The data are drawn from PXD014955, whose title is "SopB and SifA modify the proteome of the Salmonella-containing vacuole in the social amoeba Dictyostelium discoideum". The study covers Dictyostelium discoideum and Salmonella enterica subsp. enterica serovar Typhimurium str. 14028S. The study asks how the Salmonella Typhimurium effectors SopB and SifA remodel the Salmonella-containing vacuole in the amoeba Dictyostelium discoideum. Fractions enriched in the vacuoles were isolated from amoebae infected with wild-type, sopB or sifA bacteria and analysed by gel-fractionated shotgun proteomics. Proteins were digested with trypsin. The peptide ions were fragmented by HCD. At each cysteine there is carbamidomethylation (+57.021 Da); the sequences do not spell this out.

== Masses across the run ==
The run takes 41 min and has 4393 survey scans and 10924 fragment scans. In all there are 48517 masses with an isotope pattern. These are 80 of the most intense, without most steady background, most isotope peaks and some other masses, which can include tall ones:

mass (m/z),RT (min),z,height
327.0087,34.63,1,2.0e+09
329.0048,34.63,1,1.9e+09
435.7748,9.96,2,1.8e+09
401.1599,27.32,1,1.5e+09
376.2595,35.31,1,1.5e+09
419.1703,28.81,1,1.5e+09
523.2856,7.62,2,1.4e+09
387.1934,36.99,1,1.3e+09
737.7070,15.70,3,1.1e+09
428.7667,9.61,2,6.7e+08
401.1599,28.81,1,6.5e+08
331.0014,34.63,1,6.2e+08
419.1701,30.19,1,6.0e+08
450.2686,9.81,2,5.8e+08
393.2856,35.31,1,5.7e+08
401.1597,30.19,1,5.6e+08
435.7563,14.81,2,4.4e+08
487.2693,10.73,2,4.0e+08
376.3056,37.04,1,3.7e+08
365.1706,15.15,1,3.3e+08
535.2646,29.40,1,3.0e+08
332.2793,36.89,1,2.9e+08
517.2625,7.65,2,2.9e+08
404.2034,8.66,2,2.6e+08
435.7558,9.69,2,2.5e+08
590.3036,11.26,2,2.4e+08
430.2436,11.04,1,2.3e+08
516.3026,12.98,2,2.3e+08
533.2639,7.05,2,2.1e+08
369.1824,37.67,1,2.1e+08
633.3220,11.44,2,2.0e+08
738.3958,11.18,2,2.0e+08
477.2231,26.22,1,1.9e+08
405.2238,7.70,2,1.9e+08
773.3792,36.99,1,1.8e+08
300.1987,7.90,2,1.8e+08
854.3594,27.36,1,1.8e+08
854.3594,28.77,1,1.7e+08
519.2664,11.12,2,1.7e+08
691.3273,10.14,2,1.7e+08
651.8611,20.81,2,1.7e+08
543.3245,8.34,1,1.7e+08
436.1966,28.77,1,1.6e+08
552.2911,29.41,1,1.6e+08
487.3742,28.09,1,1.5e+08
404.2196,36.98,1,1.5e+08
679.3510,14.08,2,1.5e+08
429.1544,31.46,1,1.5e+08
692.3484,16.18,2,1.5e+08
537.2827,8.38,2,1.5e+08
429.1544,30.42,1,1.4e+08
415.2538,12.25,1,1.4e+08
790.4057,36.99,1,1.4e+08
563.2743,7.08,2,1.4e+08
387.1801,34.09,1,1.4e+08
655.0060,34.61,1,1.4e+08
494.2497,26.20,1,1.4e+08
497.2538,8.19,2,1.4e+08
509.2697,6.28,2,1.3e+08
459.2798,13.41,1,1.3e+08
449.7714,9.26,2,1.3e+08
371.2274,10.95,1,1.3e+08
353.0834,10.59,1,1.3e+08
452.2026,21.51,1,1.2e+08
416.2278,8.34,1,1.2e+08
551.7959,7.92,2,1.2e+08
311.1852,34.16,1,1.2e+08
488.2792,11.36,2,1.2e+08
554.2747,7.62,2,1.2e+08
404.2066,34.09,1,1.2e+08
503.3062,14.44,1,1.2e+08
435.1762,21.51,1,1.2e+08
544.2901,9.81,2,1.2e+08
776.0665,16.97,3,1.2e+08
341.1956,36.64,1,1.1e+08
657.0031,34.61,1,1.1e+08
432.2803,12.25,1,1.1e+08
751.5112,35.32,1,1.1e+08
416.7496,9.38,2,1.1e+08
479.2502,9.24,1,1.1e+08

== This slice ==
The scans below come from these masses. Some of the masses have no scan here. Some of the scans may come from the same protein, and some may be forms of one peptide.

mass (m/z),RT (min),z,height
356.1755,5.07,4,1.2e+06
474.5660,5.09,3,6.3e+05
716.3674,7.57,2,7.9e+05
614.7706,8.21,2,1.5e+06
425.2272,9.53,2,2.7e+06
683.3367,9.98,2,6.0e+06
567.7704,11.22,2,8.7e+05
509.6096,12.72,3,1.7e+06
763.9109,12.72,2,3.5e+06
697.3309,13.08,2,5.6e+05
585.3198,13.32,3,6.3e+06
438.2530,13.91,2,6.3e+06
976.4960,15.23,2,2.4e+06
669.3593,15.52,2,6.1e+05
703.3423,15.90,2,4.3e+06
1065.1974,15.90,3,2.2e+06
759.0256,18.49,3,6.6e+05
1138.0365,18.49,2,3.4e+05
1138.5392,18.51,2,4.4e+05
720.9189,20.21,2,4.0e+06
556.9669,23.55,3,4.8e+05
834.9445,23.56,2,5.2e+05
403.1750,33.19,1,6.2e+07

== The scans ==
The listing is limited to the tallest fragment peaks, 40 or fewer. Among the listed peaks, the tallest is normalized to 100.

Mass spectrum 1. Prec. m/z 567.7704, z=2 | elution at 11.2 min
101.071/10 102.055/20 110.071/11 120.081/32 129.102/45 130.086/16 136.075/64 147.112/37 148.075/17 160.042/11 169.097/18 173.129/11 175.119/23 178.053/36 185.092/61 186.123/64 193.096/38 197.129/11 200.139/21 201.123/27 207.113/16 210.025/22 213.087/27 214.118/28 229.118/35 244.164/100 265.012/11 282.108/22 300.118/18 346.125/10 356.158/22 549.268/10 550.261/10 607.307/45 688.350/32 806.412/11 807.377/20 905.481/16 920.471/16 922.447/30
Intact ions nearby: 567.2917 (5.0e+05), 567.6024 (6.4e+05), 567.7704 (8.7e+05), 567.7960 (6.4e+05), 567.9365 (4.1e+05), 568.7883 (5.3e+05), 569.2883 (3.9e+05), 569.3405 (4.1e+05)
Peaks accounted for: 147.112 is y1 +K, 244.164 is y2 +P, 688.350 is y6, 922.447 is y8 +SF, 213.087 is b2 +DP, 300.118 is b3 +S, 129.102 is y1-H2O, 130.086 is y1-NH3, 282.108 is b3-H2O, 185.092 is a2, 346.125 is SQ[Deamidated]E internal, 102.055 is Imm-E, 120.081 is Imm-F
Sequences that fit:
1. DPSFSQ[Deamidated]EVPK	95%
Protein: WD40 repeat-containing protein (DDB_G0293070, Q54CB5)

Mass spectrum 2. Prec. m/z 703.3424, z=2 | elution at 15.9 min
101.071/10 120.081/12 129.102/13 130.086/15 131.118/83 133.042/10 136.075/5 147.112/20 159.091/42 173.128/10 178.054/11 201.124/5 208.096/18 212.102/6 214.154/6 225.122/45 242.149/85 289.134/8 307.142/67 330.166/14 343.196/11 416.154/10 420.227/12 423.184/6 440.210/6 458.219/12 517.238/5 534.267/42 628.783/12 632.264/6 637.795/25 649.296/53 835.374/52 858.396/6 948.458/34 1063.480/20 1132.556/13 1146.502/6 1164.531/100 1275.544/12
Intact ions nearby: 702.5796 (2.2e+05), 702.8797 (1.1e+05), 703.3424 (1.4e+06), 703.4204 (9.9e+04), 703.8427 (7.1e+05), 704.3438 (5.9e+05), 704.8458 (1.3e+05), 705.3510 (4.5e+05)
Peaks accounted for: 147.112 is y1 +K, 307.142 is y2 +C, 420.227 is y3 +I, 534.267 is y4 +N, 649.296 is y5 +D, 835.374 is y6 +W, 948.458 is y7 +L, 1063.480 is y8 +D, 1164.531 is y9 +T, 242.149 is b2 +IQ, 343.196 is b3 +T, 458.219 is b4 +D, 129.102 is y1-H2O, 130.086 is y1-NH3, 289.134 is y2-H2O, 517.238 is y4-NH3, 632.264 is y5-NH3, 637.795 is y10-H2O++, 225.122 is b2-NH3, 440.210 is b4-H2O, 214.154 is a2, 330.166 is TDL internal, 416.154 is WDN internal, 101.071 is Imm-Q, 133.042 is Imm-C(cam), 159.091 is Imm-W
Sequences that fit:
1. IQTDLWDNICK	99%
Protein: WD40 repeat-containing protein (DDB_G0293070, Q54CB5)

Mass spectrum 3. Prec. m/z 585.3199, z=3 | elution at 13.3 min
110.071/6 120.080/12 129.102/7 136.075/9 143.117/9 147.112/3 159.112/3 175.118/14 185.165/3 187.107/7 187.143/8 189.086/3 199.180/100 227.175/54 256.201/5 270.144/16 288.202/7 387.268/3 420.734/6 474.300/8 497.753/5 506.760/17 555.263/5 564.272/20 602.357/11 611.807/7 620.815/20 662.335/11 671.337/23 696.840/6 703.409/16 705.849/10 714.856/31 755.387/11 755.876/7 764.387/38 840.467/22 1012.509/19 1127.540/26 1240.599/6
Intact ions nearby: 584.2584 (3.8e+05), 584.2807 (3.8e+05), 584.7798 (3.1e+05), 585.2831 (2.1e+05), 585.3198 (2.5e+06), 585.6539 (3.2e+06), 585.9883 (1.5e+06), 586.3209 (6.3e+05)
Peaks accounted for: 175.118 is y1 +R, 288.202 is y2 +L, 387.268 is y3 +V, 474.300 is y4 +S, 602.357 is y5 +Q, 703.409 is y6 +T, 840.467 is y7 +H, 420.734 is y7++, 1012.509 is y9 +GD, 506.760 is y9++, 1127.540 is y10 +D, 564.272 is y10++, 620.815 is y11++ +L, 671.337 is y12++ +T, 714.856 is y13++ +S, 764.387 is y14++ +V, 227.175 is b2 +LI, 497.753 is y9-H2O++, 555.263 is y10-H2O++, 611.807 is y11-H2O++, 662.335 is y12-H2O++, 705.849 is y13-H2O++, 755.387 is y14-H2O++, 755.876 is y14-NH3++, 199.180 is a2, 159.112 is VS-CO internal, 187.107 is VS internal, 189.086 is ST internal, 110.071 is Imm-H
Sequences that fit:
1. LIVSTLDGDHTQSVLR	99%
Protein: WD40 repeat-containing protein (DDB_G0293070, Q54CB5)

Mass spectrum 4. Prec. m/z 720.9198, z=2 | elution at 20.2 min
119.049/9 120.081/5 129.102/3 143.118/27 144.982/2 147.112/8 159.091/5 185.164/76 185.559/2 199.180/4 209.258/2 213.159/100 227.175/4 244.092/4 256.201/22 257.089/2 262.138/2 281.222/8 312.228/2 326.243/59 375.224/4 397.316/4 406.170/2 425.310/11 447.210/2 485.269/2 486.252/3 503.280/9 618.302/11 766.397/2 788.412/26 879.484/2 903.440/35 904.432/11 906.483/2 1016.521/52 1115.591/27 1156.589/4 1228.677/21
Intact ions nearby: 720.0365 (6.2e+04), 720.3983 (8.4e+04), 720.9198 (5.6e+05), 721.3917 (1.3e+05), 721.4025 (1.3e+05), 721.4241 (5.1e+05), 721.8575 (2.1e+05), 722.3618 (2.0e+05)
Peaks accounted for: 147.112 is y1 +K, 262.138 is y2 +D, 375.224 is y3 +L, 503.280 is y4 +Q, 618.302 is y5 +D, 788.412 is y7 +GL, 903.440 is y8 +D, 1016.521 is y9 +I, 1115.591 is y10 +V, 1228.677 is y11 +L, 213.159 is b2 +VL, 326.243 is b3 +L, 425.310 is b4 +V, 129.102 is y1-H2O, 485.269 is y4-H2O, 486.252 is y4-NH3, 185.164 is a2, 397.316 is a4, 199.180 is LL-CO internal, 227.175 is LL internal, 244.092 is DQ internal
Sequences that fit:
1. VLLVIDGLDQLDK	99%
Protein: WD40 repeat-containing protein (DDB_G0293070, Q54CB5)

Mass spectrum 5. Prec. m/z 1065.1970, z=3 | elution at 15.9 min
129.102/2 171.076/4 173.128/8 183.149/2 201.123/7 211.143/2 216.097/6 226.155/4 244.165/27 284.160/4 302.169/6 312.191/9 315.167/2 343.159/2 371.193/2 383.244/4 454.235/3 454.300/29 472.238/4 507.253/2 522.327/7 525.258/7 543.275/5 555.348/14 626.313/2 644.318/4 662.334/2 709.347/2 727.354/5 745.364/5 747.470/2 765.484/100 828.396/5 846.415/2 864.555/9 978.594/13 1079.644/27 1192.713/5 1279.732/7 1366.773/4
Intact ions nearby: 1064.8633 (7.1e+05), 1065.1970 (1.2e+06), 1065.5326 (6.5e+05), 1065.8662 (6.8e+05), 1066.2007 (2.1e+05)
Peaks accounted for: 244.165 is y2 +PK, 454.300 is y4 +PL, 555.348 is y5 +T, 765.484 is y7 +PI, 383.244 is y7++, 864.555 is y8 +V, 978.594 is y9 +N, 1079.644 is y10 +T, 201.123 is b2 +SI, 302.169 is b3 +T, 662.334 is b7, 129.102 is y1-H2O, 226.155 is y2-H2O, 747.470 is y7-H2O, 284.160 is b3-H2O, 371.193 is b4-H2O, 472.238 is b5-H2O, 543.275 is b6-H2O, 644.318 is b7-H2O, 745.364 is b8-H2O, 846.415 is b9-H2O, 173.128 is a2, 183.149 is PI-CO internal, 211.143 is PI internal, 216.097 is TN internal, 312.191 is PIT internal, 315.167 is TNV internal, 522.327 is PITPL internal
Sequences that fit:
1. SITSTATTTTNTQDSNDSSSITNVPITPLPK at M+1	85%
Protein: WD40 repeat-containing protein (DDB_G0293070, Q54CB5)

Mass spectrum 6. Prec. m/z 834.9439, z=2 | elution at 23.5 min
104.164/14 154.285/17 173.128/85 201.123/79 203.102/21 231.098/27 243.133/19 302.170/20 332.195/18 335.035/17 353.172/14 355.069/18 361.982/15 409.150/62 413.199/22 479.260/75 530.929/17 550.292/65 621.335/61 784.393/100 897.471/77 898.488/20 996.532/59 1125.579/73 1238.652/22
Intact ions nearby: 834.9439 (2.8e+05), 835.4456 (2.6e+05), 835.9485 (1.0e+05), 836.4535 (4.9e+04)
Peaks accounted for: 332.195 is y3 +QGK, 479.260 is y4 +F, 550.292 is y5 +A, 621.335 is y6 +A, 784.393 is y7 +Y, 897.471 is y8 +L, 996.532 is y9 +V, 1125.579 is y10 +E, 1238.652 is y11 +L, 201.123 is b2 +SI, 302.170 is b3 +T, 413.199 is b4-H2O, 173.128 is a2, 203.102 is TE-CO internal, 231.098 is TE internal, 243.133 is EL internal
Sequences that fit:
1. SITELEVLYAAFQGK	99%
Protein: WD40 repeat-containing protein (DDB_G0293070, Q54CB5)

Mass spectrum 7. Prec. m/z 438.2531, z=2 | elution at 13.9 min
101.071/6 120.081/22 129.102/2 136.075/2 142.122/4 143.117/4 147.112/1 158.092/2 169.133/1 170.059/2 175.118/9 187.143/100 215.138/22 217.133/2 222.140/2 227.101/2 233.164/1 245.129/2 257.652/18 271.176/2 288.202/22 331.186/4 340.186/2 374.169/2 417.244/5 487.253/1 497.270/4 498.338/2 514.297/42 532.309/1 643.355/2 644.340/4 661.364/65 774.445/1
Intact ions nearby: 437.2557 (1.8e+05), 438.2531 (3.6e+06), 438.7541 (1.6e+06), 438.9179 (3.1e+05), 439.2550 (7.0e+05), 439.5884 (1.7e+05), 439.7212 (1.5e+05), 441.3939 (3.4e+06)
Peaks accounted for: 175.118 is y1 +R, 288.202 is y2 +L, 417.244 is y3 +E, 514.297 is y4 +P, 257.652 is y4++, 661.364 is y5 +F, 331.186 is y5++, 774.445 is y6 +I, 215.138 is b2 +TI, 158.092 is y1-NH3, 271.176 is y2-NH3, 497.270 is y4-NH3, 643.355 is y5-H2O, 644.340 is y5-NH3, 187.143 is a2, 217.133 is FP-CO internal, 227.101 is PE internal, 245.129 is FP internal, 340.186 is PEL internal, 374.169 is FPE internal, 487.253 is IFPE internal, 120.081 is Imm-F
Sequences that fit:
1. TIFPELR	99%
Protein: WD40 repeat-containing protein (DDB_G0293070, Q54CB5)

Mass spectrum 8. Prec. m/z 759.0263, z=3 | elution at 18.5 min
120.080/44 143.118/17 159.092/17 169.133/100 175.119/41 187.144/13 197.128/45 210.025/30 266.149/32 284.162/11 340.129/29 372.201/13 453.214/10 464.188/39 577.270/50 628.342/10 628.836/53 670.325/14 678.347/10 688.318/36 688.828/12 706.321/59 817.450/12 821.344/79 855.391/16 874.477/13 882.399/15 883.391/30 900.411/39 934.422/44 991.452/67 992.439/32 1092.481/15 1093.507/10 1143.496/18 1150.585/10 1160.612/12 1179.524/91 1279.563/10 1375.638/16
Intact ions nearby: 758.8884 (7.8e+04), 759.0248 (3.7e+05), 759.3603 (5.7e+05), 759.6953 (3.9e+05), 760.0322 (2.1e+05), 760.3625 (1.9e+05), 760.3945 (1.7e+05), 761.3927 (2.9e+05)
Peaks accounted for: 175.119 is y1 +R, 464.188 is y3 +CE, 577.270 is y4 +L, 706.321 is y5 +E, 821.344 is y6 +D, 934.422 is y7 +L, 991.452 is y8 +G, 1092.481 is y9 +T, 1179.524 is y10 +S, 1375.638 is y12 +PV, 688.318 is y12++, 900.411 is b9, 882.399 is b9-H2O, 883.391 is b9-NH3, 169.133 is PV-CO internal, 197.128 is PV internal, 159.092 is Imm-W
Sequences that fit:
1. WGGVNSEGIPVSTGLDELCER	99%
Protein: WD40 repeat-containing protein (DDB_G0293070, Q54CB5)

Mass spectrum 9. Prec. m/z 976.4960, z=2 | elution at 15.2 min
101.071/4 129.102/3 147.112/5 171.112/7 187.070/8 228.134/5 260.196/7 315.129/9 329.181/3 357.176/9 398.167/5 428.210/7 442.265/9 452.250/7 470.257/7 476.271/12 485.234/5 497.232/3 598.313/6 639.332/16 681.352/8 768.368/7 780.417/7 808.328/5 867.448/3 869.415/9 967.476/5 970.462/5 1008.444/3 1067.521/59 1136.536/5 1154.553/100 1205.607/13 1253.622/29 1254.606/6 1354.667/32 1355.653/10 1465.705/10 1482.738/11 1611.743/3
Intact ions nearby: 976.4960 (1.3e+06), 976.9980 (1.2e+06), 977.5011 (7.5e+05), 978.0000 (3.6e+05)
Peaks accounted for: 147.112 is y1 +K, 260.196 is y2 +L, 476.271 is y4 +SE, 639.332 is y5 +Y, 768.368 is y6 +E, 869.415 is y7 +T, 970.462 is y8 +T, 1067.521 is y9 +P, 1154.553 is y10 +S, 1253.622 is y11 +V, 1354.667 is y12 +T, 1482.738 is y13 +Q, 1611.743 is y14 +E, 171.112 is b2 +LG, 470.257 is b5 +LGE, 598.313 is b6 +Q, 129.102 is y1-H2O, 1136.536 is y10-H2O, 1465.705 is y13-NH3, 452.250 is b5-H2O, 681.352 is b7-H2O, 780.417 is b8-H2O, 867.448 is b9-H2O, 442.265 is a5, 967.476 is p-H2O++, 187.070 is GE internal, 228.134 is GLG internal, 315.129 is GEQ internal, 329.181 is QTV internal, 357.176 is GLGE internal, 428.210 is LGEQ internal, 101.071 is Imm-Q
Sequences that fit:
1. LGLGEQTVSPTTEYSELK	99%
Protein: WD40 repeat-containing protein (DDB_G0293070, Q54CB5)

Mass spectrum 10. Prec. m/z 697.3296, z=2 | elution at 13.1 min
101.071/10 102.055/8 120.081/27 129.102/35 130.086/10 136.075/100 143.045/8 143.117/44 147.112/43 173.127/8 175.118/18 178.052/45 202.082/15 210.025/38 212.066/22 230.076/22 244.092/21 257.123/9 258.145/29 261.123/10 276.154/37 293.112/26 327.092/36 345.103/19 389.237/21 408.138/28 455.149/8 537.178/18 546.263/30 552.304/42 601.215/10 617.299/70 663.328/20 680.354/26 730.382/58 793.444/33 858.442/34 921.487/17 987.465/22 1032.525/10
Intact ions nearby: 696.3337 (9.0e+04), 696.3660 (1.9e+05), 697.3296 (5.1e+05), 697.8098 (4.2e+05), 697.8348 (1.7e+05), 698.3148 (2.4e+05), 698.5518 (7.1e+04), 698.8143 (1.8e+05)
Peaks accounted for: 147.112 is y1 +K, 276.154 is y2 +E, 389.237 is y3 +I, 552.304 is y4 +Y, 680.354 is y5 +Q, 793.444 is y6 +L, 921.487 is y7 +Q, 143.045 is b2 +[Formyl]-GG, 230.076 is b3 +S, 345.103 is b4 +D, 601.215 is b6 +QQ, 129.102 is y1-H2O, 130.086 is y1-NH3, 258.145 is y2-H2O, 663.328 is y5-NH3, 1032.525 is y8-NH3, 617.299 is y10-H2O++, 212.066 is b3-H2O, 327.092 is b4-H2O, 455.149 is b5-H2O, 202.082 is a3, 244.092 is DQ internal, 257.123 is QQ internal, 101.071 is Imm-Q, 102.055 is Imm-E, 136.075 is Imm-Y
Sequences that fit:
1. [Formyl]-GGSDQQLQYIEK	85%
Protein: WD40 repeat-containing protein (DDB_G0293070, Q54CB5)

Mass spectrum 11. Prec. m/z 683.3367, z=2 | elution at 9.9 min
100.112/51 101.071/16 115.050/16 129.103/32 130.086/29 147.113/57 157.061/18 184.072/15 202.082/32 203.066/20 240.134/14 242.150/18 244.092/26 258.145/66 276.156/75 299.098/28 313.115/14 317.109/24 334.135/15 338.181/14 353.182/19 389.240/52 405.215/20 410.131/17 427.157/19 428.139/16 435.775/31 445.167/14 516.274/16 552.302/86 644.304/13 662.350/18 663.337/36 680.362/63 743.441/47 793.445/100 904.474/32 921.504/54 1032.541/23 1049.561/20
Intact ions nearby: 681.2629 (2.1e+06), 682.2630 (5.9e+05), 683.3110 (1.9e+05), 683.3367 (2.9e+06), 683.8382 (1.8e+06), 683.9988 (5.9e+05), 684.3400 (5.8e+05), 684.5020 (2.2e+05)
Against scan 10, the neutral mass is about 27.99 Da lighter. Shared peaks include that scan's y1, y2, y3, y4, y5, y6 and y7. Shifted by that mass: that scan's b4 to 317.109.
Peaks accounted for: 147.113 is y1 +K, 276.156 is y2 +E, 389.240 is y3 +I, 552.302 is y4 +Y, 680.362 is y5 +Q, 793.445 is y6 +L, 921.504 is y7 +Q, 1049.561 is y8 +Q, 115.050 is b2 +GG, 202.082 is b3 +S, 317.109 is b4 +D, 445.167 is b5 +Q, 129.103 is y1-H2O, 130.086 is y1-NH3, 258.145 is y2-H2O, 662.350 is y5-H2O, 663.337 is y5-NH3, 904.474 is y7-NH3, 1032.541 is y8-NH3, 184.072 is b3-H2O, 299.098 is b4-H2O, 427.157 is b5-H2O, 428.139 is b5-NH3, 203.066 is SD internal, 242.150 is QL internal, 244.092 is DQ internal, 405.215 is LQY internal, 101.071 is Imm-Q
Sequences that fit:
1. GGSDQQLQYIEK	99%
Protein: WD40 repeat-containing protein (DDB_G0293070, Q54CB5)

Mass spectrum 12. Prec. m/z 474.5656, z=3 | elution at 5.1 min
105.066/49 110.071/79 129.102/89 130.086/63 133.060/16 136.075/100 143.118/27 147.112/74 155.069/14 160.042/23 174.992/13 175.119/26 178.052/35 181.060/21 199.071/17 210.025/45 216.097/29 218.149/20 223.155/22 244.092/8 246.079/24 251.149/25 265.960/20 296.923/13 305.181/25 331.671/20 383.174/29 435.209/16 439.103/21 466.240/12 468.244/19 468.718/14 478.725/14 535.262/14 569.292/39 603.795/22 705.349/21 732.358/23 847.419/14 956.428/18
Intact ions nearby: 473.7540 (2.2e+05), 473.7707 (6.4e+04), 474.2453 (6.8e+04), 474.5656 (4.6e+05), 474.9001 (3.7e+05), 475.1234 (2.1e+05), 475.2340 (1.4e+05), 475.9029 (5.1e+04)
Peaks accounted for: 147.112 is y1 +K, 218.149 is y2 +A, 305.181 is y3 +S, 468.244 is y4 +Y, 569.292 is y5 +T, 732.358 is y6 +Y, 435.209 is y7++ +H, 478.725 is y8++ +S, 535.262 is y9++ +L, 603.795 is y10++ +H, 216.097 is b2 +SQ, 466.240 is b4 +HL, 129.102 is y1-H2O, 130.086 is y1-NH3, 199.071 is b2-NH3, 468.718 is b8-H2O++, 223.155 is HL-CO internal, 251.149 is HL internal, 110.071 is Imm-H, 136.075 is Imm-Y
Sequences that fit:
1. SQHLSHYTYSAK	99%
Protein: WD40 repeat-containing protein (DDB_G0293070, Q54CB5)

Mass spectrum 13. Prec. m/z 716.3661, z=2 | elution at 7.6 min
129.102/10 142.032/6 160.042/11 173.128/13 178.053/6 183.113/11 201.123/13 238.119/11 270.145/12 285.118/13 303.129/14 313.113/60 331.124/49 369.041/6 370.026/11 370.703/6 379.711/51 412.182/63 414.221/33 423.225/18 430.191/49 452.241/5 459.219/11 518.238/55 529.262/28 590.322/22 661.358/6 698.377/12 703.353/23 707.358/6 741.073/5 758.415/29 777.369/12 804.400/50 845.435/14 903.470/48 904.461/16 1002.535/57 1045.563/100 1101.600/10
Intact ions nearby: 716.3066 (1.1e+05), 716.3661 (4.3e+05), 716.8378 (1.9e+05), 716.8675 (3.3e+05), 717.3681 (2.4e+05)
Peaks accounted for: 518.238 is y5, 703.353 is y7 +GK, 804.400 is y8 +T, 903.470 is y9 +V, 452.241 is y9++, 1002.535 is y10 +V, 1101.600 is y11 +V, 331.124 is b3 +[Formyl]-SNT, 430.191 is b4 +V, 529.262 is b5 +V, 129.102 is y1-H2O, 313.113 is b3-H2O, 412.182 is b4-H2O, 303.129 is a3, 707.358 is p-H2O++, 173.128 is TV-CO internal, 183.113 is TV-H2O internal, 201.123 is TV internal
Sequences that fit:
1. [Formyl]-SNTVVVTGKPGCGK	35%
Protein: WD40 repeat-containing protein (DDB_G0293070, Q54CB5), if the peptide is right

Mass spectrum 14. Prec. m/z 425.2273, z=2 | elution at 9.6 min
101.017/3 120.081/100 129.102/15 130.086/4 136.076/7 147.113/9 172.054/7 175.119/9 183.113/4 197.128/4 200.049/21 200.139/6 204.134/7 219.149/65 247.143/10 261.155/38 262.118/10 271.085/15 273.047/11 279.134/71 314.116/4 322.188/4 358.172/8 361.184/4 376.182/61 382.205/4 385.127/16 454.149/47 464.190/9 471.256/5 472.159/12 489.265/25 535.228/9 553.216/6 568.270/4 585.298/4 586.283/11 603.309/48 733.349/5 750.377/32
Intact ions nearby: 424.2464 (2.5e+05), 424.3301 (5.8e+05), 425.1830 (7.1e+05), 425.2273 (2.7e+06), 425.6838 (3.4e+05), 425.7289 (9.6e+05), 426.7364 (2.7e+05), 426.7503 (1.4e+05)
Peaks accounted for: 147.113 is y1 +K, 204.134 is y2 +G, 261.155 is y3 +G, 376.182 is y4 +N[Deamidated], 489.265 is y5 +L, 603.309 is y6 +N, 750.377 is y7 +F, 247.143 is b2 +VF, 361.184 is b3 +N, 129.102 is y1-H2O, 130.086 is y1-NH3, 358.172 is y4-H2O, 586.283 is y6-NH3, 733.349 is y7-NH3, 219.149 is a2, 262.118 is FN internal, 120.081 is Imm-F
Sequences that fit:
1. VFNLN[Deamidated]GGK	99%
Protein: WD40 repeat-containing protein (DDB_G0293070, Q54CB5)

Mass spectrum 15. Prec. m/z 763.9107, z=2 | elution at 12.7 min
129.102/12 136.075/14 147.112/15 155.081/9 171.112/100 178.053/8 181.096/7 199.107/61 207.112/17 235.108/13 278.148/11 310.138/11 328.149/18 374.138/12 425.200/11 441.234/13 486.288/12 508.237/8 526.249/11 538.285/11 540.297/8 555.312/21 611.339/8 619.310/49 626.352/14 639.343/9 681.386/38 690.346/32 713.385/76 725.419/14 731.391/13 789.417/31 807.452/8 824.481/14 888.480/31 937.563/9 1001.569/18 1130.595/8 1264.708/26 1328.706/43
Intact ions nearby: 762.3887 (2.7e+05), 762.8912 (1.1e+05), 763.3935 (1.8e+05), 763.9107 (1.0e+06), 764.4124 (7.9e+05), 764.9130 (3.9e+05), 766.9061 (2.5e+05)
Peaks accounted for: 147.112 is y1 +K, 619.310 is y5, 690.346 is y6 +A, 789.417 is y7 +V, 888.480 is y8 +V, 1001.569 is y9 +I, 1130.595 is y10 +E, 1328.706 is y12 +PT, 713.385 is y13++ +P, 199.107 is b2 +TP, 526.249 is b5 +PTE, 129.102 is y1-H2O, 555.312 is y5-CH4SO, 626.352 is y6-CH4SO, 725.419 is y7-CH4SO, 824.481 is y8-CH4SO, 937.563 is y9-CH4SO, 1264.708 is y12-CH4SO, 681.386 is y13-CH4SO++, 181.096 is b2-H2O, 278.148 is b3-H2O, 508.237 is b5-H2O, 171.112 is a2, 310.138 is PTE-H2O internal, 328.149 is PTE internal, 374.138 is PM[Oxidation]E internal, 425.200 is PPTE internal, 441.234 is PTEI internal, 538.285 is PPTEI internal, 540.297 is PTEIV internal
Sequences that fit:
1. TPPTEIVVAPM[Oxidation]EVK	99%
Protein: WD40 repeat-containing protein (DDB_G0293070, Q54CB5)

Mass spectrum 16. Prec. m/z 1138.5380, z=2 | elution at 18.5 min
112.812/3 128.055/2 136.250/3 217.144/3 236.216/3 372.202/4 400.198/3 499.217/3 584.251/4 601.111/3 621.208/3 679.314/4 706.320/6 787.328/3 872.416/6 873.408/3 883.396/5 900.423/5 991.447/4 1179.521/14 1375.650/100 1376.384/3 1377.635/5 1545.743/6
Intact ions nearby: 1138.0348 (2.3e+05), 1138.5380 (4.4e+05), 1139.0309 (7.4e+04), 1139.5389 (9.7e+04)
Peaks accounted for: 706.320 is y5, 991.447 is y8 +GLD, 1179.521 is y10 +ST, 1375.650 is y12 +PV, 1545.743 is y14 +GI, 400.198 is b4, 787.328 is b8, 900.423 is b9 +I, 679.314 is y12-H2O++, 872.416 is y16-H2O++, 584.251 is b6-NH3, 883.396 is b9-NH3, 372.202 is a4
Sequences that fit:
1. WGGVNSEGIPVSTGLDELCER at M+1	90%
Protein: WD40 repeat-containing protein (DDB_G0293070, Q54CB5)

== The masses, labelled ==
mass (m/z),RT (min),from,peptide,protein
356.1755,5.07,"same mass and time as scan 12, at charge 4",SQHLSHYTYSAK,WD40 repeat-containing protein (Q54CB5)
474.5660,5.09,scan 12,SQHLSHYTYSAK,WD40 repeat-containing protein (Q54CB5)
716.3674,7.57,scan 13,[Formyl]-SNTVVVTGKPGCGK (only a guess),"WD40 repeat-containing protein (Q54CB5), if the peptide is right"
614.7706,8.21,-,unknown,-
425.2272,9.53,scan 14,VFNLN[Deamidated]GGK,WD40 repeat-containing protein (Q54CB5)
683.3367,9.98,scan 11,GGSDQQLQYIEK,WD40 repeat-containing protein (Q54CB5)
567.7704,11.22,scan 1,DPSFSQ[Deamidated]EVPK,WD40 repeat-containing protein (Q54CB5)
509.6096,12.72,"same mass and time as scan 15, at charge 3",TPPTEIVVAPM[Oxidation]EVK,WD40 repeat-containing protein (Q54CB5)
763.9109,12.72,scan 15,TPPTEIVVAPM[Oxidation]EVK,WD40 repeat-containing protein (Q54CB5)
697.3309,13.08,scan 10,[Formyl]-GGSDQQLQYIEK,WD40 repeat-containing protein (Q54CB5)
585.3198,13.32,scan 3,LIVSTLDGDHTQSVLR,WD40 repeat-containing protein (Q54CB5)
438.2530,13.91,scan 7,TIFPELR,WD40 repeat-containing protein (Q54CB5)
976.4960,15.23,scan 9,LGLGEQTVSPTTEYSELK,WD40 repeat-containing protein (Q54CB5)
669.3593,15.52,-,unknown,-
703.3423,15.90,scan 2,IQTDLWDNICK,WD40 repeat-containing protein (Q54CB5)
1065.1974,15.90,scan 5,SITSTATTTTNTQDSNDSSSITNVPITPLPK at M+1,WD40 repeat-containing protein (Q54CB5)
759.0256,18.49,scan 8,WGGVNSEGIPVSTGLDELCER,WD40 repeat-containing protein (Q54CB5)
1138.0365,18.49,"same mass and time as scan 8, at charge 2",WGGVNSEGIPVSTGLDELCER,WD40 repeat-containing protein (Q54CB5)
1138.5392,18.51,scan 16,WGGVNSEGIPVSTGLDELCER at M+1,WD40 repeat-containing protein (Q54CB5)
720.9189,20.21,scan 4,VLLVIDGLDQLDK,WD40 repeat-containing protein (Q54CB5)
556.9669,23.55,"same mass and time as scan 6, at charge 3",SITELEVLYAAFQGK,WD40 repeat-containing protein (Q54CB5)
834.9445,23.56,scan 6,SITELEVLYAAFQGK,WD40 repeat-containing protein (Q54CB5)
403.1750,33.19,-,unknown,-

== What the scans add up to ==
- Scans 1, 2, 3, 4, 5, 6, 7, 8, 9, 10, 11, 12, 14, 15 and 16: 13 peptides of WD40 repeat-containing protein (DDB_G0293070, Q54CB5). These scans cover residues 637-648, 661-691, 722-728, 806-820, 833-842, 871-922, 1064-1081, 1102-1114, 1132-1147 and 1151-1164 of its 2430 residues. Scan 13 may belong here too.